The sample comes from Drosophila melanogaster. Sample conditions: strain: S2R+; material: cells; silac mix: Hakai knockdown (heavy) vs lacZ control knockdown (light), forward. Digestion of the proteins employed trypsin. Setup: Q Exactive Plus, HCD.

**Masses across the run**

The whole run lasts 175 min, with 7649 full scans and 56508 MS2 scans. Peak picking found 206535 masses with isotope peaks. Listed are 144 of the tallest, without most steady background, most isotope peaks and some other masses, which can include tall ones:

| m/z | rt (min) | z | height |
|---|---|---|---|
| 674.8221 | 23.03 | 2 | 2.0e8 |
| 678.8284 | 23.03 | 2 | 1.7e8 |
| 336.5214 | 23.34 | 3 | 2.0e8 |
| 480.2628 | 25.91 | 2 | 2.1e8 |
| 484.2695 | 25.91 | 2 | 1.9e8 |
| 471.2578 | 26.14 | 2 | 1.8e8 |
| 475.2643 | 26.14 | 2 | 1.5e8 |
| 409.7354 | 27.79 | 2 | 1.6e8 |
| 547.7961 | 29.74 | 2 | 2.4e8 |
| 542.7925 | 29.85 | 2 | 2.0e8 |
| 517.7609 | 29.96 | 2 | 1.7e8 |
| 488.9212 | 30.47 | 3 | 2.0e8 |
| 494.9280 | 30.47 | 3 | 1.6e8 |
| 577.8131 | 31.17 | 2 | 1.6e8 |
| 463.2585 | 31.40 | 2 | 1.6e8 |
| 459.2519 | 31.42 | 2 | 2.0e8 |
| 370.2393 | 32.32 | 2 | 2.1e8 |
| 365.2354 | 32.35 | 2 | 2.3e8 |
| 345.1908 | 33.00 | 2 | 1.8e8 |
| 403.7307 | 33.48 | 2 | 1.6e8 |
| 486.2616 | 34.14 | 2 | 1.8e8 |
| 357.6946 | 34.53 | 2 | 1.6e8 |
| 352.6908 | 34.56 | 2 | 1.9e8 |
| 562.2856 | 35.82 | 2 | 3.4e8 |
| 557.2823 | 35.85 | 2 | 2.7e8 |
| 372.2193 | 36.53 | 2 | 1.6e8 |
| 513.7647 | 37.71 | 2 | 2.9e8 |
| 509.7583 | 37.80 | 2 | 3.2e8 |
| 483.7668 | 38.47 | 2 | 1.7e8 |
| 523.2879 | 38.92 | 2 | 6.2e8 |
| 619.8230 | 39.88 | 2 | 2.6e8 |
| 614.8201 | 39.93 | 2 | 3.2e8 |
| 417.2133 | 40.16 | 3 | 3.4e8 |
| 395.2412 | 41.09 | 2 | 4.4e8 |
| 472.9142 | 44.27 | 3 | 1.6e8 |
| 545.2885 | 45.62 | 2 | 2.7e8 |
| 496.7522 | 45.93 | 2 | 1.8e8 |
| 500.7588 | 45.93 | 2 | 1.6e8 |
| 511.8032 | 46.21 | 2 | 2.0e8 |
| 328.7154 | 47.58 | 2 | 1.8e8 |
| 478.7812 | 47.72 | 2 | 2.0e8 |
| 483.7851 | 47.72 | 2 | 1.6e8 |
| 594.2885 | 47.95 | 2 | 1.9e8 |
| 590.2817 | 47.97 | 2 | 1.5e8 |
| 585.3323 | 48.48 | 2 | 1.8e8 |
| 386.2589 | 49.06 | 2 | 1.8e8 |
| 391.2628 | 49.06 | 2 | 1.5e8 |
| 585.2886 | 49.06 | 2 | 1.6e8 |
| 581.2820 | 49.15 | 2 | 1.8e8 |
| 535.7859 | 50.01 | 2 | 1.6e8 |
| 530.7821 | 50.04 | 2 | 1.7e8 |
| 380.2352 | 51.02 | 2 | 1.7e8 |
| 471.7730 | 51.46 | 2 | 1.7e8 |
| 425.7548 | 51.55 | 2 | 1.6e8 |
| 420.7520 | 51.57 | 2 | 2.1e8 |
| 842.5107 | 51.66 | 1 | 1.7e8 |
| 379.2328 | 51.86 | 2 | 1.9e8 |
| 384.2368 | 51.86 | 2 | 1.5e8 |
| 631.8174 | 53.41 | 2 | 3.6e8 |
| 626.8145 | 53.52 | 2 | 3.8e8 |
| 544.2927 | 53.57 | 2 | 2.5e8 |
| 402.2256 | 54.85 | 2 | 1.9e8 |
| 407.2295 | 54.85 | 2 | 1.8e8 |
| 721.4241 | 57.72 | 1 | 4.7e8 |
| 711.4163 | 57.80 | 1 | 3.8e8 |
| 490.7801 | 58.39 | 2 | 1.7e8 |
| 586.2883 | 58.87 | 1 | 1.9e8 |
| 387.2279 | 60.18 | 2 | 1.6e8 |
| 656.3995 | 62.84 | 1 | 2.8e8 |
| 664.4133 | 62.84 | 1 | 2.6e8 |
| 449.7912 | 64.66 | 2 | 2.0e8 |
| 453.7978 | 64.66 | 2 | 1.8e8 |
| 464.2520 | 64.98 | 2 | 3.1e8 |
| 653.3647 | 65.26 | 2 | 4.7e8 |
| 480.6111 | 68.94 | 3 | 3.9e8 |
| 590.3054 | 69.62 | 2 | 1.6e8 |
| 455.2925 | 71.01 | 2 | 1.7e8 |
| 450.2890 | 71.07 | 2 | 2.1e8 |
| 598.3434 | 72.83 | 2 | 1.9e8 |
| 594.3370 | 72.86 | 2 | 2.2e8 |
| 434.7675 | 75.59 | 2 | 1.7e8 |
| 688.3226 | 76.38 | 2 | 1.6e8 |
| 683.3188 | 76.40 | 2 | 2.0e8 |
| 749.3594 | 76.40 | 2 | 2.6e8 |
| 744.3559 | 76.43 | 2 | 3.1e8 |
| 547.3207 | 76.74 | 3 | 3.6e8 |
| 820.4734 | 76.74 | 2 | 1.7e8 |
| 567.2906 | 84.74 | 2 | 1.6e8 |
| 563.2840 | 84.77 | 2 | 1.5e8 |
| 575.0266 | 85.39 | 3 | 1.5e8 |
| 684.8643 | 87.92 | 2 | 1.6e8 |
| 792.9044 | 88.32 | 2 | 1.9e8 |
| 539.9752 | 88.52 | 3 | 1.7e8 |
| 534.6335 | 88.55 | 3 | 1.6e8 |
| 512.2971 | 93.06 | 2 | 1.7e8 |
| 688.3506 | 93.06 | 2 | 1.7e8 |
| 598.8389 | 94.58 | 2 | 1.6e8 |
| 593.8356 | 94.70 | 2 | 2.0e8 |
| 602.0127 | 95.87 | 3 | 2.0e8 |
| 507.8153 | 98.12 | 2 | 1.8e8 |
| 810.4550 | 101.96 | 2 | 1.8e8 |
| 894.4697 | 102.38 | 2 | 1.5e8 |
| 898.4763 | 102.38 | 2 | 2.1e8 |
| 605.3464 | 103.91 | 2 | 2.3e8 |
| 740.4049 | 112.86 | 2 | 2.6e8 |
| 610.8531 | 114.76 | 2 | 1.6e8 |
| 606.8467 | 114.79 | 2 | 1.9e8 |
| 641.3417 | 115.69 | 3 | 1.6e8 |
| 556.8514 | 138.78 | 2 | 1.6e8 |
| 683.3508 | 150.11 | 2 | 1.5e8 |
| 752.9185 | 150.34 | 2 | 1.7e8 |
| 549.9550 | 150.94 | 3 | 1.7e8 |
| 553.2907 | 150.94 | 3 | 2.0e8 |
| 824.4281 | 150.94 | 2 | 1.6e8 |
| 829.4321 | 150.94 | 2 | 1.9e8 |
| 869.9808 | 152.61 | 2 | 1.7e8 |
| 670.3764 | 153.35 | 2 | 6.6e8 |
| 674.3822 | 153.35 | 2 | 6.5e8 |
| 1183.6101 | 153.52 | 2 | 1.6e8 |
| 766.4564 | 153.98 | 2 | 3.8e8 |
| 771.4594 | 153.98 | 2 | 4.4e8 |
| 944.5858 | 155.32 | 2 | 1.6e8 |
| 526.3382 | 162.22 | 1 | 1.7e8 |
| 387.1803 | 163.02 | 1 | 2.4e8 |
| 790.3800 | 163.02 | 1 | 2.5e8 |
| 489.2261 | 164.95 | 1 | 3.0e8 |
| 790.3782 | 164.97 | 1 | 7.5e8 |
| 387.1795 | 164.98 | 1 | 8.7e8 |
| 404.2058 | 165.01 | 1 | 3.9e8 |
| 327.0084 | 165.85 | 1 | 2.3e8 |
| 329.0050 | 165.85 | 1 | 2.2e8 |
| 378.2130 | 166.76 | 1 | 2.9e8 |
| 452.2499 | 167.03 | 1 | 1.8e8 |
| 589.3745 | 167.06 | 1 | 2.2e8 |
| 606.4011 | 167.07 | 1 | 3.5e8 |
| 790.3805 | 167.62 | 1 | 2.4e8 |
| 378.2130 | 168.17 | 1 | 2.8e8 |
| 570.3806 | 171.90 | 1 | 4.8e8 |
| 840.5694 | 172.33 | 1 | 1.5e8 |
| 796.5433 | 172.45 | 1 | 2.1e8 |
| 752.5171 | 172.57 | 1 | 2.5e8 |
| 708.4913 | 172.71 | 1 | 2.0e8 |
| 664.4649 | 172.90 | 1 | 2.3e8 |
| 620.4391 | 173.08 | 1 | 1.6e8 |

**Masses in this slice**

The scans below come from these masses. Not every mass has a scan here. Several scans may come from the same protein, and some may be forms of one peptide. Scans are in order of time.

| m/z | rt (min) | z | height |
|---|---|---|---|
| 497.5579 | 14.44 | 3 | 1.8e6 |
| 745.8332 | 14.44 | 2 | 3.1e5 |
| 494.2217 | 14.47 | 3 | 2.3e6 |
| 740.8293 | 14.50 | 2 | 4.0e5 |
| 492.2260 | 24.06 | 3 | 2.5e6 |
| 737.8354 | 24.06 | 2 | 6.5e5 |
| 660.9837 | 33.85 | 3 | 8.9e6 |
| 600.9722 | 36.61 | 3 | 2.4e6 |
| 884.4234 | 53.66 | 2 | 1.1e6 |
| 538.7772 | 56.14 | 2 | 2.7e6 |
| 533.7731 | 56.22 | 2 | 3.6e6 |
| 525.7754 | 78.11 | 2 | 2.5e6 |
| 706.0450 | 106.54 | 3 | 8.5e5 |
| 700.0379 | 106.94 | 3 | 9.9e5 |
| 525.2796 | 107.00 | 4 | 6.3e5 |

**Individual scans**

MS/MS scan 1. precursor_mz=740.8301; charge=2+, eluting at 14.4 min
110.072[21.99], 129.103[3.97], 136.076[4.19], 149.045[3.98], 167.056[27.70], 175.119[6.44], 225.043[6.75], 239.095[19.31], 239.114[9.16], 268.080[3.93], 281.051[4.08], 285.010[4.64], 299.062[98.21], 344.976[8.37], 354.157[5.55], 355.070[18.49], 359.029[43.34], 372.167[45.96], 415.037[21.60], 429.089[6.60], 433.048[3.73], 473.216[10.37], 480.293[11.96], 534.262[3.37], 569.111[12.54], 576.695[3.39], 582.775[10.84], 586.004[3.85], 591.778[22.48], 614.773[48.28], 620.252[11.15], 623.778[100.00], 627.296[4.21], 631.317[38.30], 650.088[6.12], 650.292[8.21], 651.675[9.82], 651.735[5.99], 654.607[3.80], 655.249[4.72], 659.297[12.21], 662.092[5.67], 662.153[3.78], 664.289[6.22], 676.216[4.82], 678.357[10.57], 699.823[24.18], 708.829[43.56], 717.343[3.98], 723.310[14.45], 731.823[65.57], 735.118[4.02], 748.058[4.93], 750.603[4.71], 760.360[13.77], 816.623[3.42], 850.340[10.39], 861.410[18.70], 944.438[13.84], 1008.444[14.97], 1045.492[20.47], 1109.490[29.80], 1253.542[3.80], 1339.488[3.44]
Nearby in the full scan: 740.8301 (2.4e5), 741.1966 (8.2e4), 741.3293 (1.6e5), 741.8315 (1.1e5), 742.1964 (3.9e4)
Fragment annotation: 175.119 [y1 +R] | 534.262 [y5] | 631.317 [y6 +P] | 760.360 [y7 +E] | 861.410 [y8 +T] | 1008.444 [y9 +M(+15.99)] | 1109.490 [y10 +T] | 623.778 [y11 2+ +H] | 659.297 [y12 2+ +A] | 372.167 [b3 +YAH] | 473.216 [b4 +T] | 620.252 [b5 +M(+15.99)] | 850.340 [b7 +TE] | 944.438 [y9-CH4SO] | 1045.492 [y10-CH4SO] | 591.778 [y11-CH4SO 2+] | 614.773 [y11-H2O 2+] | 627.296 [y12-CH4SO 2+] | 650.292 [y12-H2O 2+] | 354.157 [b3-H2O] | 708.829 [precursor-CH4SO 2+] | 731.823 [precursor-H2O 2+] | 239.114 [internal HT] | 110.072 [immonium H] | 136.076 [immonium Y]
Hits:
1) YAHTM(+15.99)TEPSTGNR, 99%

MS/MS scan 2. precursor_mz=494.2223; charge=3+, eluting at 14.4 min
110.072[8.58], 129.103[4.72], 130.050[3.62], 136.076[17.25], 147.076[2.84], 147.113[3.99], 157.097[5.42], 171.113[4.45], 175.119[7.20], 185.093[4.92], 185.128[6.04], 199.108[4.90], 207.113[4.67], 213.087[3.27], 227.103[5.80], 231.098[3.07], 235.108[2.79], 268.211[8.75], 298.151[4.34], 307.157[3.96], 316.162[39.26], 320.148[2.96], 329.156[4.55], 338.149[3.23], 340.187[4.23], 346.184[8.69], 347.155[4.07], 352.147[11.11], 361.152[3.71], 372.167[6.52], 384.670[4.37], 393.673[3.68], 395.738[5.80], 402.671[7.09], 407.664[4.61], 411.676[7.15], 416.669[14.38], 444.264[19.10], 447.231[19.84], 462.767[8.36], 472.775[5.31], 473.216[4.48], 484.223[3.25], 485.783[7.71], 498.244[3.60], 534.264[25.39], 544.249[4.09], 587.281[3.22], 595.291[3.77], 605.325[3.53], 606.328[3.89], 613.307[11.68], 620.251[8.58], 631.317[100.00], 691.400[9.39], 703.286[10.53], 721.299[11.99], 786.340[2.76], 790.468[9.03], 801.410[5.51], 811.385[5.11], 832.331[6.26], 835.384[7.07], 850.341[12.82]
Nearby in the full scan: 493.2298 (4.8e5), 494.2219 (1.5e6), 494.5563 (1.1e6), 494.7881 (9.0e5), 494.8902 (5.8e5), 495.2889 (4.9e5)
Same neutral mass as scan 1, in a different charge state and at about the same time. The peaks in common include that scan's b3, b4, b5, b7, y1, y5 and y6.
Fragment annotation: 175.119 [y1 +R] | 346.184 [y3 +GN] | 447.231 [y4 +T] | 534.264 [y5 +S] | 631.317 [y6 +P] | 316.162 [y6 2+] | 235.108 [b2 +YA] | 372.167 [b3 +H] | 473.216 [b4 +T] | 620.251 [b5 +M(+15.99)] | 721.299 [b6 +T] | 361.152 [b6 2+] | 850.341 [b7 +E] | 329.156 [y3-NH3] | 613.307 [y6-H2O] | 307.157 [y6-H2O 2+] | 703.286 [b6-H2O] | 352.147 [b6-H2O 2+] | 786.340 [b7-CH4SO] | 832.331 [b7-H2O] | 416.669 [b7-H2O 2+] | 207.113 [a2] | 157.097 [internal PS-CO] | 185.093 [internal PS] | 199.108 [internal EP-CO] | 213.087 [internal TE-H2O] | 227.103 [internal EP] | 231.098 [internal TE] | 110.072 [immonium H] | 136.076 [immonium Y]
Hits:
1) YAHTM(+15.99)TEPSTGNR, 99%

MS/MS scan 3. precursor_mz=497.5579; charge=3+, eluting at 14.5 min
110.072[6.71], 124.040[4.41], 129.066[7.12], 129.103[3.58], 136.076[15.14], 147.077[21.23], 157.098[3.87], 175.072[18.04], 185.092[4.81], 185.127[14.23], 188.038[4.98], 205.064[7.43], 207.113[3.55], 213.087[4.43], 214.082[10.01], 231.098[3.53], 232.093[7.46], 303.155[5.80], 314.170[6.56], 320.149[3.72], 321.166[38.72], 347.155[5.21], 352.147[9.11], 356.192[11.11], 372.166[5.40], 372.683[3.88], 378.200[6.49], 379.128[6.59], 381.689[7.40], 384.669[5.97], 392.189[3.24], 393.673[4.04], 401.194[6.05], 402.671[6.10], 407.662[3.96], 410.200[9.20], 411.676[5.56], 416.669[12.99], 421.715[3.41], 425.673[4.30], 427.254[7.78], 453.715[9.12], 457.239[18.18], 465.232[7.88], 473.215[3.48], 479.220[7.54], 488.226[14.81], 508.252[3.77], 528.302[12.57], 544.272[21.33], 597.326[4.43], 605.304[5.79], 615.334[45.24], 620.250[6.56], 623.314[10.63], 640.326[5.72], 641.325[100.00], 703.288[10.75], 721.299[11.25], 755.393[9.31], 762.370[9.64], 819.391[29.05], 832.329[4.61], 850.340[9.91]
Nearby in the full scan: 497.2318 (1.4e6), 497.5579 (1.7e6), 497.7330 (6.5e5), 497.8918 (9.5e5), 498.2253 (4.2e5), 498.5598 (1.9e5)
Compared with scan 1, this peptide measures about 10.01 Da heavier. Recurring here: that scan's b3, b4, b5 and b7. Shifted by that mass: that scan's y1 to 185.127, y5 to 544.272, y6 to 641.325.
Fragment annotation: 185.127 [y1 +R(+10.01)] | 356.192 [y3 +GN] | 457.239 [y4 +T] | 544.272 [y5 +S] | 641.325 [y6 +P] | 321.166 [y6 2+] | 372.166 [b3 +YAH] | 473.215 [b4 +T] | 620.250 [b5 +M(+15.99)] | 721.299 [b6 +T] | 850.340 [b7 +E] | 425.673 [b7 2+] | 623.314 [y6-H2O] | 703.288 [b6-H2O] | 352.147 [b6-H2O 2+] | 832.329 [b7-H2O] | 416.669 [b7-H2O 2+] | 207.113 [a2] | 157.098 [internal PS-CO] | 185.092 [internal PS] | 213.087 [internal TE-H2O] | 231.098 [internal TE] | 110.072 [immonium H] | 136.076 [immonium Y]
Hits:
1) YAHTM(+15.99)TEPSTGNR(+10.01), 99%

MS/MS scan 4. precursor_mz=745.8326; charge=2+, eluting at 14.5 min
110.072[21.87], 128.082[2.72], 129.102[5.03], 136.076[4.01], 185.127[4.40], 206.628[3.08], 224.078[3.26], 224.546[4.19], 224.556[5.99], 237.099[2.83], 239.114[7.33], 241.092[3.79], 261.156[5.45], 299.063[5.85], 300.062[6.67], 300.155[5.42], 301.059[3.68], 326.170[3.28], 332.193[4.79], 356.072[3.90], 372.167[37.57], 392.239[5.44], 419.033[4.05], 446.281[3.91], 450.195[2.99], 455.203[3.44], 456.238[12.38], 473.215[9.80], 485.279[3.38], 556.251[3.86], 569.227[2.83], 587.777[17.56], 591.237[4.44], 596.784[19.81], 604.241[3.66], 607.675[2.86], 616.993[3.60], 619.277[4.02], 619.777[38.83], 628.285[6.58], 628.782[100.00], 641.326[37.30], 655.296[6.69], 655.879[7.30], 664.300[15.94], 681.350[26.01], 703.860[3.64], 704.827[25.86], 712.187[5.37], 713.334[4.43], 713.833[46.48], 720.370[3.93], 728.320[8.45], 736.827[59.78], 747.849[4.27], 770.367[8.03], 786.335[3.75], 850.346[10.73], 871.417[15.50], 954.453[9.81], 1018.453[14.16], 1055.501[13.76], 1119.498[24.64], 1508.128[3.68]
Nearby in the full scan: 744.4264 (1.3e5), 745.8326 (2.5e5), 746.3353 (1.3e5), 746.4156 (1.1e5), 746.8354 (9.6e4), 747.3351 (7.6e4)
Same neutral mass as scan 3, at another charge and at about the same time. Recurring here: that scan's b3, b4, b7, y1 and y6.
Fragment annotation: 185.127 [y1 +R(+10.01)] | 641.326 [y6] | 770.367 [y7 +E] | 871.417 [y8 +T] | 1018.453 [y9 +M(+15.99)] | 1119.498 [y10 +T] | 628.782 [y11 2+ +H] | 664.300 [y12 2+ +A] | 372.167 [b3 +YAH] | 473.215 [b4 +T] | 850.346 [b7 +M(+15.99)TE] | 954.453 [y9-CH4SO] | 1055.501 [y10-CH4SO] | 596.784 [y11-CH4SO 2+] | 619.777 [y11-H2O 2+] | 655.296 [y12-H2O 2+] | 455.203 [b4-H2O] | 556.251 [b5-CH4SO] | 713.833 [precursor-CH4SO 2+] | 736.827 [precursor-H2O 2+] | 239.114 [internal HT] | 110.072 [immonium H] | 136.076 [immonium Y]
Hits:
1) YAHTM(+15.99)TEPSTGNR(+10.01), 99%

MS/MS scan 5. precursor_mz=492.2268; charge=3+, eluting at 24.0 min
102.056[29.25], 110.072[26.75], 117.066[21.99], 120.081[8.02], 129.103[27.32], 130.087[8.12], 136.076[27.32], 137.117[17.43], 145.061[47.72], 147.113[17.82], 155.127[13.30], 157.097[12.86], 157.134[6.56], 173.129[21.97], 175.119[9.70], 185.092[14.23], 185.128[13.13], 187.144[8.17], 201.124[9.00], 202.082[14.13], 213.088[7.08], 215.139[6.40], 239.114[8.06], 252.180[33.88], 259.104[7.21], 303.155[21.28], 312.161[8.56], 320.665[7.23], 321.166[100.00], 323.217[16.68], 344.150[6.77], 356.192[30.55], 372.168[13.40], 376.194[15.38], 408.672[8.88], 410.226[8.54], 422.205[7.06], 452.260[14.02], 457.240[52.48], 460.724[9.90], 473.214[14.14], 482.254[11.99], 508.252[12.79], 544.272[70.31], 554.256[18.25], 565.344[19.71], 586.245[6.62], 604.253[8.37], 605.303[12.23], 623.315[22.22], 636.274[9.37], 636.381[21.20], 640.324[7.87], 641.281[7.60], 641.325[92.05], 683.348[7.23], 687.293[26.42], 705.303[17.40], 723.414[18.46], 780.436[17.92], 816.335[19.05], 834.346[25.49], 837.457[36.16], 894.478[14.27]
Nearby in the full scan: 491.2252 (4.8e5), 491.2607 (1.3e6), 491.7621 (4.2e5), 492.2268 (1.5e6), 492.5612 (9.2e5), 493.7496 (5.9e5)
Relative to scan 4, the neutral mass is about 15.99 Da lighter. Recurring here: that scan's b3, b4, y1 and y6. Shifted by that mass: that scan's b7 to 834.346.
Fragment annotation: 185.128 [y1 +R(+10.01)] | 356.192 [y3 +GN] | 457.240 [y4 +T] | 544.272 [y5 +S] | 641.325 [y6 +P] | 321.166 [y6 2+] | 372.168 [b3 +YAH] | 473.214 [b4 +T] | 604.253 [b5 +M] | 705.303 [b6 +T] | 834.346 [b7 +E] | 623.315 [y6-H2O] | 312.161 [y6-H2O 2+] | 586.245 [b5-H2O] | 687.293 [b6-H2O] | 344.150 [b6-H2O 2+] | 816.335 [b7-H2O] | 408.672 [b7-H2O 2+] | 157.097 [internal PS-CO] | 185.092 [internal PS] | 239.114 [internal HT] | 102.056 [immonium E] | 110.072 [immonium H] | 136.076 [immonium Y]
Hits:
1) YAHTMTEPSTGNR(+10.01), 99%

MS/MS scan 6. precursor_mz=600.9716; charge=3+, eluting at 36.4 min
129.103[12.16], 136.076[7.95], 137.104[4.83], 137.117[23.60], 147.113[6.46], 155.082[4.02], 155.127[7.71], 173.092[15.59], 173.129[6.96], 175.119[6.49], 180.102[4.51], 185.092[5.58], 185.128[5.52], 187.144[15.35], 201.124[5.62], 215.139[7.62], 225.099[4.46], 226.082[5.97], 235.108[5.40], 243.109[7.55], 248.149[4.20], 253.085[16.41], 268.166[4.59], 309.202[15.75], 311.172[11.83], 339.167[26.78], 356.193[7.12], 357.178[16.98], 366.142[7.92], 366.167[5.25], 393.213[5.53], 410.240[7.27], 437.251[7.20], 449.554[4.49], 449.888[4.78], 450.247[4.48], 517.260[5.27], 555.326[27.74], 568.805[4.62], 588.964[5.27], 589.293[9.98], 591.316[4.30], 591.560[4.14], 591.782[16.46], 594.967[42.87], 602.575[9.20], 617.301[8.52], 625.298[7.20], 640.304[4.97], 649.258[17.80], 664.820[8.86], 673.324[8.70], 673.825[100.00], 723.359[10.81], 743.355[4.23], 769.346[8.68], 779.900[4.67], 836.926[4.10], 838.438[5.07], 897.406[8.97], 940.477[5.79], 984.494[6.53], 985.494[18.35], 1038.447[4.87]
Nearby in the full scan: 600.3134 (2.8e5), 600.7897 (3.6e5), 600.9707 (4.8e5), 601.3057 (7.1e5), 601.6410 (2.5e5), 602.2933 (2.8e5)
Fragment annotation: 155.127 [y1 +K(+8.01)] | 309.202 [y3 +GP] | 640.304 [y6 +SED] | 769.346 [y7 +E] | 897.406 [y8 +Q] | 517.260 [y9 2+ +K(+8.01)] | 625.298 [y11 2+ +SE] | 673.825 [y12 2+ +P] | 723.359 [y13 2+ +V] | 779.900 [y14 2+ +L] | 836.926 [y15 2+ +N] | 243.109 [b2 +QN] | 356.193 [b3 +L] | 137.117 [y1-H2O] | 664.820 [y12-H2O 2+] | 225.099 [b2-H2O] | 226.082 [b2-NH3] | 339.167 [b3-NH3] | 437.251 [b4-H2O] | 594.967 [precursor-H2O 3+] | 155.082 [internal GP] | 185.092 [internal PS] | 450.247 [internal PSEK(+8.01)]
Hits:
1) QNLVPSEK(+8.01)QESEDGPK(+8.01), 99%

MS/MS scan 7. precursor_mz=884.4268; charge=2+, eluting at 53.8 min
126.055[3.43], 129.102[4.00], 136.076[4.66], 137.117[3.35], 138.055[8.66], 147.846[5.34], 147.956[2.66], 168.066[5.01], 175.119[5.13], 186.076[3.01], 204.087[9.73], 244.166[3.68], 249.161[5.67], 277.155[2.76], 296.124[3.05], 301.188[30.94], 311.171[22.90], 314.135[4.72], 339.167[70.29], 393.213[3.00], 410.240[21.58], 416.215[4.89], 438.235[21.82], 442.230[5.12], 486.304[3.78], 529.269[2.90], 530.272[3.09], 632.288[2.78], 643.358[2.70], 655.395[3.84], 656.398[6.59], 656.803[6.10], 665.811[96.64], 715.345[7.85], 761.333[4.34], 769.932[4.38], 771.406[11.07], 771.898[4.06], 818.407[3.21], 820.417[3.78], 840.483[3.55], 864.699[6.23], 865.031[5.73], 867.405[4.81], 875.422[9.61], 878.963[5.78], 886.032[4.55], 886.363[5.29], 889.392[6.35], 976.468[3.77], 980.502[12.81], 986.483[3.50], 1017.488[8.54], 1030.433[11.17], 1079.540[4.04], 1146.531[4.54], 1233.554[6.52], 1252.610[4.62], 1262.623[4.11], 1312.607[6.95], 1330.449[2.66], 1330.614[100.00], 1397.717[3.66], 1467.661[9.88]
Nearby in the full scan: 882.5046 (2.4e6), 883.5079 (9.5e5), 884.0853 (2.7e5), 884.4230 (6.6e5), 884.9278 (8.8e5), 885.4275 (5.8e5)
Fragment annotation: 244.166 [y2 +PK] | 301.188 [y3 +G] | 416.215 [y4 +D] | 632.288 [y6 +SE] | 761.333 [y7 +E] | 889.392 [y8 +Q] | 1017.488 [y9 +K] | 1146.531 [y10 +E] | 1233.554 [y11 +S] | 1330.614 [y12 +P] | 665.811 [y12 2+] | 715.345 [y13 2+ +V] | 339.167 [b3 +(-17.03)-QNL] | 438.235 [b4 +V] | 1467.661 [b13] | 129.102 [y1-H2O] | 1312.607 [y12-H2O] | 656.803 [y12-H2O 2+] | 311.171 [a3] | 410.240 [a4] | 875.422 [precursor-H2O 2+] | 296.124 [internal PSE-H2O] | 314.135 [internal PSE] | 442.230 [internal PSEK]
Hits:
1) (-17.03)-QNLVPSEKQESEDGPK, 99%

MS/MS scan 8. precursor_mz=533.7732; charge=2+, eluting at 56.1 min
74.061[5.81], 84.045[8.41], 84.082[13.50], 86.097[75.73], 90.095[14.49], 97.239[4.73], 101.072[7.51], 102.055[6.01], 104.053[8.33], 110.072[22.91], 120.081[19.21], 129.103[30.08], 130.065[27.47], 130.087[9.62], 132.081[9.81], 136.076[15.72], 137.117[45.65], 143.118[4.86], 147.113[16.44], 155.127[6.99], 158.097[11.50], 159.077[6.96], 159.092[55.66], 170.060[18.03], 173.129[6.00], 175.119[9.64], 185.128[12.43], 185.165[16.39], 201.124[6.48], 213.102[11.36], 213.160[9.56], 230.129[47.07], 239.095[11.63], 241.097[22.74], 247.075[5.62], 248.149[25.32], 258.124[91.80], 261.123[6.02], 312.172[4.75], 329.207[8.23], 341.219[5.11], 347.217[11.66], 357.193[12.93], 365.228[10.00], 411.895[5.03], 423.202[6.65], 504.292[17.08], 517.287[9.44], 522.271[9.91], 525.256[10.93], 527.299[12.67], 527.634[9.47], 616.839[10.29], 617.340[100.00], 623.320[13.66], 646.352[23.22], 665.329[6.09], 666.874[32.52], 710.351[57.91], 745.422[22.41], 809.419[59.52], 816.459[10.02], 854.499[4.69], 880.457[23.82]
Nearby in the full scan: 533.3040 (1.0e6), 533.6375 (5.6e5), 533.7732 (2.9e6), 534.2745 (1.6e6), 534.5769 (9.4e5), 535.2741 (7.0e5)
Fragment annotation: 175.119 [y1 +R] | 423.202 [y3 +M(+15.99)T] | 522.271 [y4 +V] | 623.320 [y5 +T] | 710.351 [y6 +S] | 809.419 [y7 +V] | 880.457 [y8 +A] | 258.124 [b2 +WA] | 357.193 [b3 +V] | 646.352 [y6-CH4SO] | 745.422 [y7-CH4SO] | 816.459 [y8-CH4SO] | 230.129 [a2] | 525.256 [precursor-NH3 2+] | 74.061 [immonium T] | 104.053 [immonium M] | 159.092 [immonium W]
Hits:
1) WAVSTVM(+15.99)TR, 99%

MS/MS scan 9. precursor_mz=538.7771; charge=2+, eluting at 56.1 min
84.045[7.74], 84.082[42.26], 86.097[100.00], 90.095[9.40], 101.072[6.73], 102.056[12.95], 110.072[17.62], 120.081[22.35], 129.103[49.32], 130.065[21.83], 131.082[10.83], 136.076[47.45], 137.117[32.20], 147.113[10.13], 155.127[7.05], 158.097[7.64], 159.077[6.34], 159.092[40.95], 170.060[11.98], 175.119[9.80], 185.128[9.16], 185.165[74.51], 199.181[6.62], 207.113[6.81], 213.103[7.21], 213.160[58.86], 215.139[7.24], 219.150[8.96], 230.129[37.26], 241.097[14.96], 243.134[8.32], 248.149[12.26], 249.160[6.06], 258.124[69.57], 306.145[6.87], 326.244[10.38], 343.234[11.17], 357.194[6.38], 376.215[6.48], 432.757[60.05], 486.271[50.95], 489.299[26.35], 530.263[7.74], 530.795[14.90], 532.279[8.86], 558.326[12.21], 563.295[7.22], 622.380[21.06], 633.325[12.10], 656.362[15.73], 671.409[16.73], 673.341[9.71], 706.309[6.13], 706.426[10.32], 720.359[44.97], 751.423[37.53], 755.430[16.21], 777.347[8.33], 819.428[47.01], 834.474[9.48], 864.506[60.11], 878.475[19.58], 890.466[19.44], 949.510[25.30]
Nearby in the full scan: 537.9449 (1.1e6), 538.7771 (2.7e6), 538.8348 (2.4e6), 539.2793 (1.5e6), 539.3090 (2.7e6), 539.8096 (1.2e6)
Against scan 8, this peptide measures about 10.01 Da heavier. The peaks in common include scan 8's b2 and b3. Moved by the same mass: scan 8's y1 to 185.128, y4 to 532.279, y5 to 633.325, y6 to 720.359, y7 to 819.428.
Fragment annotation: 185.128 [y1 +R(+10.01)] | 532.279 [y4 +VM(+15.99)T] | 633.325 [y5 +T] | 720.359 [y6 +S] | 819.428 [y7 +V] | 890.466 [y8 +A] | 258.124 [b2 +WA] | 357.194 [b3 +V] | 656.362 [y6-CH4SO] | 755.430 [y7-CH4SO] | 230.129 [a2] | 530.263 [precursor-NH3 2+] | 159.092 [immonium W]
Hits:
1) WAVSTVM(+15.99)TR(+10.01), 99%

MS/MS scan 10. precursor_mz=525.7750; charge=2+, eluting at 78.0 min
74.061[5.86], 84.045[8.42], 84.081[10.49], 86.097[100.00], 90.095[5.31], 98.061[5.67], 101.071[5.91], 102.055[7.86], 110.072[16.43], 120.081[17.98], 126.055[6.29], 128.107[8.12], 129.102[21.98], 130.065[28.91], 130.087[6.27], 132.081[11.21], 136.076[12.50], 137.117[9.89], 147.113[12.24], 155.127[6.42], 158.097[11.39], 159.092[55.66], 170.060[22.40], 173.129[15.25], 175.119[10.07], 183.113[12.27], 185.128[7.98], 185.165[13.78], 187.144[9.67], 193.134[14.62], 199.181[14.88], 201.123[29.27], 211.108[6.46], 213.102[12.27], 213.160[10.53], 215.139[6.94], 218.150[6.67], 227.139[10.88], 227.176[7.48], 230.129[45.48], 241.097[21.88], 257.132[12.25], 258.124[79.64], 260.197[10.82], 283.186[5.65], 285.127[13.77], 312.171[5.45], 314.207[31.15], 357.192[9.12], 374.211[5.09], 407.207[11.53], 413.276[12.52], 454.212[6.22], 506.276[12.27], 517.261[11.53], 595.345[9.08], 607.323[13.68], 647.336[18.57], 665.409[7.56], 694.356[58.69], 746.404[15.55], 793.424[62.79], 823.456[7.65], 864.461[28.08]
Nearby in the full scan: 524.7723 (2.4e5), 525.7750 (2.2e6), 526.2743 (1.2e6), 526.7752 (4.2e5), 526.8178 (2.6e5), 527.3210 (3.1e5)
Compared with scan 8, this peptide measures about 16.00 Da lighter. Shared peaks include that scan's b2, b3 and y1. Moved by the same mass: scan 8's y3 to 407.207, y4 to 506.276, y5 to 607.323, y6 to 694.356, y7 to 793.424.
Fragment annotation: 175.119 [y1 +R] | 407.207 [y3 +MT] | 506.276 [y4 +V] | 607.323 [y5 +T] | 694.356 [y6 +S] | 793.424 [y7 +V] | 864.461 [y8 +A] | 258.124 [b2 +WA] | 357.192 [b3 +V] | 230.129 [a2] | 517.261 [precursor-NH3 2+] | 74.061 [immonium T] | 159.092 [immonium W]
Hits:
1) WAVSTVMTR, 99%

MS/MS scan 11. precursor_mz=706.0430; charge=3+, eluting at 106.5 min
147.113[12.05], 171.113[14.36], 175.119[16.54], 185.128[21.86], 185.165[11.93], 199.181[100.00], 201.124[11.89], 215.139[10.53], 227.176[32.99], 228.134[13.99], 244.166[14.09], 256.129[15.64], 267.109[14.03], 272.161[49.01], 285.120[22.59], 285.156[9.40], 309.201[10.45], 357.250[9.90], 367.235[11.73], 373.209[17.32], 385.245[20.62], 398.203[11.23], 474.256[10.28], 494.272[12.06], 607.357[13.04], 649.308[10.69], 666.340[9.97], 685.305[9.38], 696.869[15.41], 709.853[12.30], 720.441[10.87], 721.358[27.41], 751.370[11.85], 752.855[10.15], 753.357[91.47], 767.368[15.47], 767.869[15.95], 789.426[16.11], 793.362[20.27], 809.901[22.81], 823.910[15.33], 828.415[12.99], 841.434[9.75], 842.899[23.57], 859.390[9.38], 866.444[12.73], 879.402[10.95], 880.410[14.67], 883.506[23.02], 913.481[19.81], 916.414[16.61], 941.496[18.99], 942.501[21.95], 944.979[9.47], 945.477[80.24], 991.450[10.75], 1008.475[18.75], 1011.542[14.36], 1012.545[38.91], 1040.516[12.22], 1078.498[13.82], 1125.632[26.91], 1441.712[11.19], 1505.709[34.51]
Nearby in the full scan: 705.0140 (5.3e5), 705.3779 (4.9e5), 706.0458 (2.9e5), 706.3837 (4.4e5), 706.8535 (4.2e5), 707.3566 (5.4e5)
Fragment annotation: 309.201 [y3 +PGK(+8.01)] | 1505.709 [y12] | 753.357 [y12 2+] | 809.901 [y13 2+ +I] | 866.444 [y14 2+ +L] | 945.477 [y16 2+ +SA] | 227.176 [b2 +LI] | 385.245 [b4 +SA] | 1441.712 [y12-CH4SO] | 721.358 [y12-CH4SO 2+] | 913.481 [y16-CH4SO 2+] | 367.235 [b4-H2O] | 199.181 [a2] | 357.250 [a4] | 272.161 [internal ISA]
Hits:
1) LISALIPYWDM(+15.99)ANHR(+10.01)PGK(+8.01), 75%
2) LISALIPYW(+15.99)DMANHR(+10.01)PGK(+8.01), 5%
The fragments leave the site open.

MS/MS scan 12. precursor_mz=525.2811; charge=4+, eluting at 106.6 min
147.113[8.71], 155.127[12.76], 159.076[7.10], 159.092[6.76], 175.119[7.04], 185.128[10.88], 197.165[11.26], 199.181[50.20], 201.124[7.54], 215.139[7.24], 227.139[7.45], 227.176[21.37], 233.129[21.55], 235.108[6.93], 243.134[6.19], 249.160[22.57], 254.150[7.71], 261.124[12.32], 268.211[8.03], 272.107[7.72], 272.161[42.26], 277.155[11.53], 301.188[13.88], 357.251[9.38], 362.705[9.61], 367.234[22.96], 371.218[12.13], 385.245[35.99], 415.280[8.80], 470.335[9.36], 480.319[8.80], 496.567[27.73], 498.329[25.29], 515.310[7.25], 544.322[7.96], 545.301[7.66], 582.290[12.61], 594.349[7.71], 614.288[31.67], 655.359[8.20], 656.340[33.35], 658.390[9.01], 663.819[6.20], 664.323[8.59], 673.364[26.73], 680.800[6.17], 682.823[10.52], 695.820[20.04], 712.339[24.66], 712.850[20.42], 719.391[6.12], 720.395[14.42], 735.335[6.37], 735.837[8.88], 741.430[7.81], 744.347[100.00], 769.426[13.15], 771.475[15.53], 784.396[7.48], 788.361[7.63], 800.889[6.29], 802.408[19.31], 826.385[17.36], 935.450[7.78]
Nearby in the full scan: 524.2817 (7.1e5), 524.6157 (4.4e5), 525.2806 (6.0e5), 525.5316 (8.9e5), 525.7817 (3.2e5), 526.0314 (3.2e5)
Fragment annotation: 147.113 [y1 +K] | 301.188 [y3 +PG] | 594.349 [y5 +HR] | 614.288 [y10 2+] | 695.820 [y11 2+ +Y] | 744.347 [y12 2+ +P] | 496.567 [y12 3+] | 800.889 [y13 2+ +I] | 227.176 [b2 +LI] | 385.245 [b4 +SA] | 498.329 [b5 +L] | 582.290 [y10-CH4SO 2+] | 663.819 [y11-CH4SO 2+] | 735.335 [y12-H2O 2+] | 735.837 [y12-NH3 2+] | 367.234 [b4-H2O] | 480.319 [b5-H2O] | 199.181 [a2] | 357.251 [a4] | 470.335 [a5] | 159.076 [internal SA] | 185.128 [internal AL] | 201.124 [internal IS] | 233.129 [internal PY-CO] | 254.150 [internal ISA-H2O] | 261.124 [internal PY] | 272.161 [internal ISA] | 159.092 [immonium W] | 664.323 [y11-CH4SO 2+ 13C]
Hits:
1) LISALIPYWDM(+15.99)ANHRPGK, 99%

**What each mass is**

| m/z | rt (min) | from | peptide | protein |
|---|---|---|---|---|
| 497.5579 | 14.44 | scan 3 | YAHTM(+15.99)TEPSTGNR(+10.01) | Setd3 |
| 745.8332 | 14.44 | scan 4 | YAHTM(+15.99)TEPSTGNR(+10.01) | Setd3 |
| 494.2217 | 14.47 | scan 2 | YAHTM(+15.99)TEPSTGNR | Setd3 |
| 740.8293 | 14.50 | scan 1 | YAHTM(+15.99)TEPSTGNR | Setd3 |
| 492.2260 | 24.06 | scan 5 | YAHTMTEPSTGNR(+10.01) | Setd3 |
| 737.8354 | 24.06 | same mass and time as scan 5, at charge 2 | YAHTMTEPSTGNR(+10.01) | Setd3 |
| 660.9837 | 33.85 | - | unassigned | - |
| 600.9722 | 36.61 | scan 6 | QNLVPSEK(+8.01)QESEDGPK(+8.01) | Setd3 |
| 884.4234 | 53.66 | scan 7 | (-17.03)-QNLVPSEKQESEDGPK | Setd3 |
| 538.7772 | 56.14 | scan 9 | WAVSTVM(+15.99)TR(+10.01) | Setd3 |
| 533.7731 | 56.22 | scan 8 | WAVSTVM(+15.99)TR | Setd3 |
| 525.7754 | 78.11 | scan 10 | WAVSTVMTR | Setd3 |
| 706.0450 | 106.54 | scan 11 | LISALIPYWDM(+15.99)ANHR(+10.01)PGK(+8.01) (uncertain) | Setd3, if the peptide is right |
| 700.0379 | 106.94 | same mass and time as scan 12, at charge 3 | LISALIPYWDM(+15.99)ANHRPGK | Setd3 |
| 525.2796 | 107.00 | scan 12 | LISALIPYWDM(+15.99)ANHRPGK | Setd3 |

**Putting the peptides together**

- Scans 1, 2, 3, 4, 5, 6, 7, 8, 9, 10 and 12: 4 peptides of Actin-histidine N-methyltransferase (Setd3, Q9W3U1). These scans cover residues 257-269 and 291-333 of its 537 residues. Scan 11 may belong here too.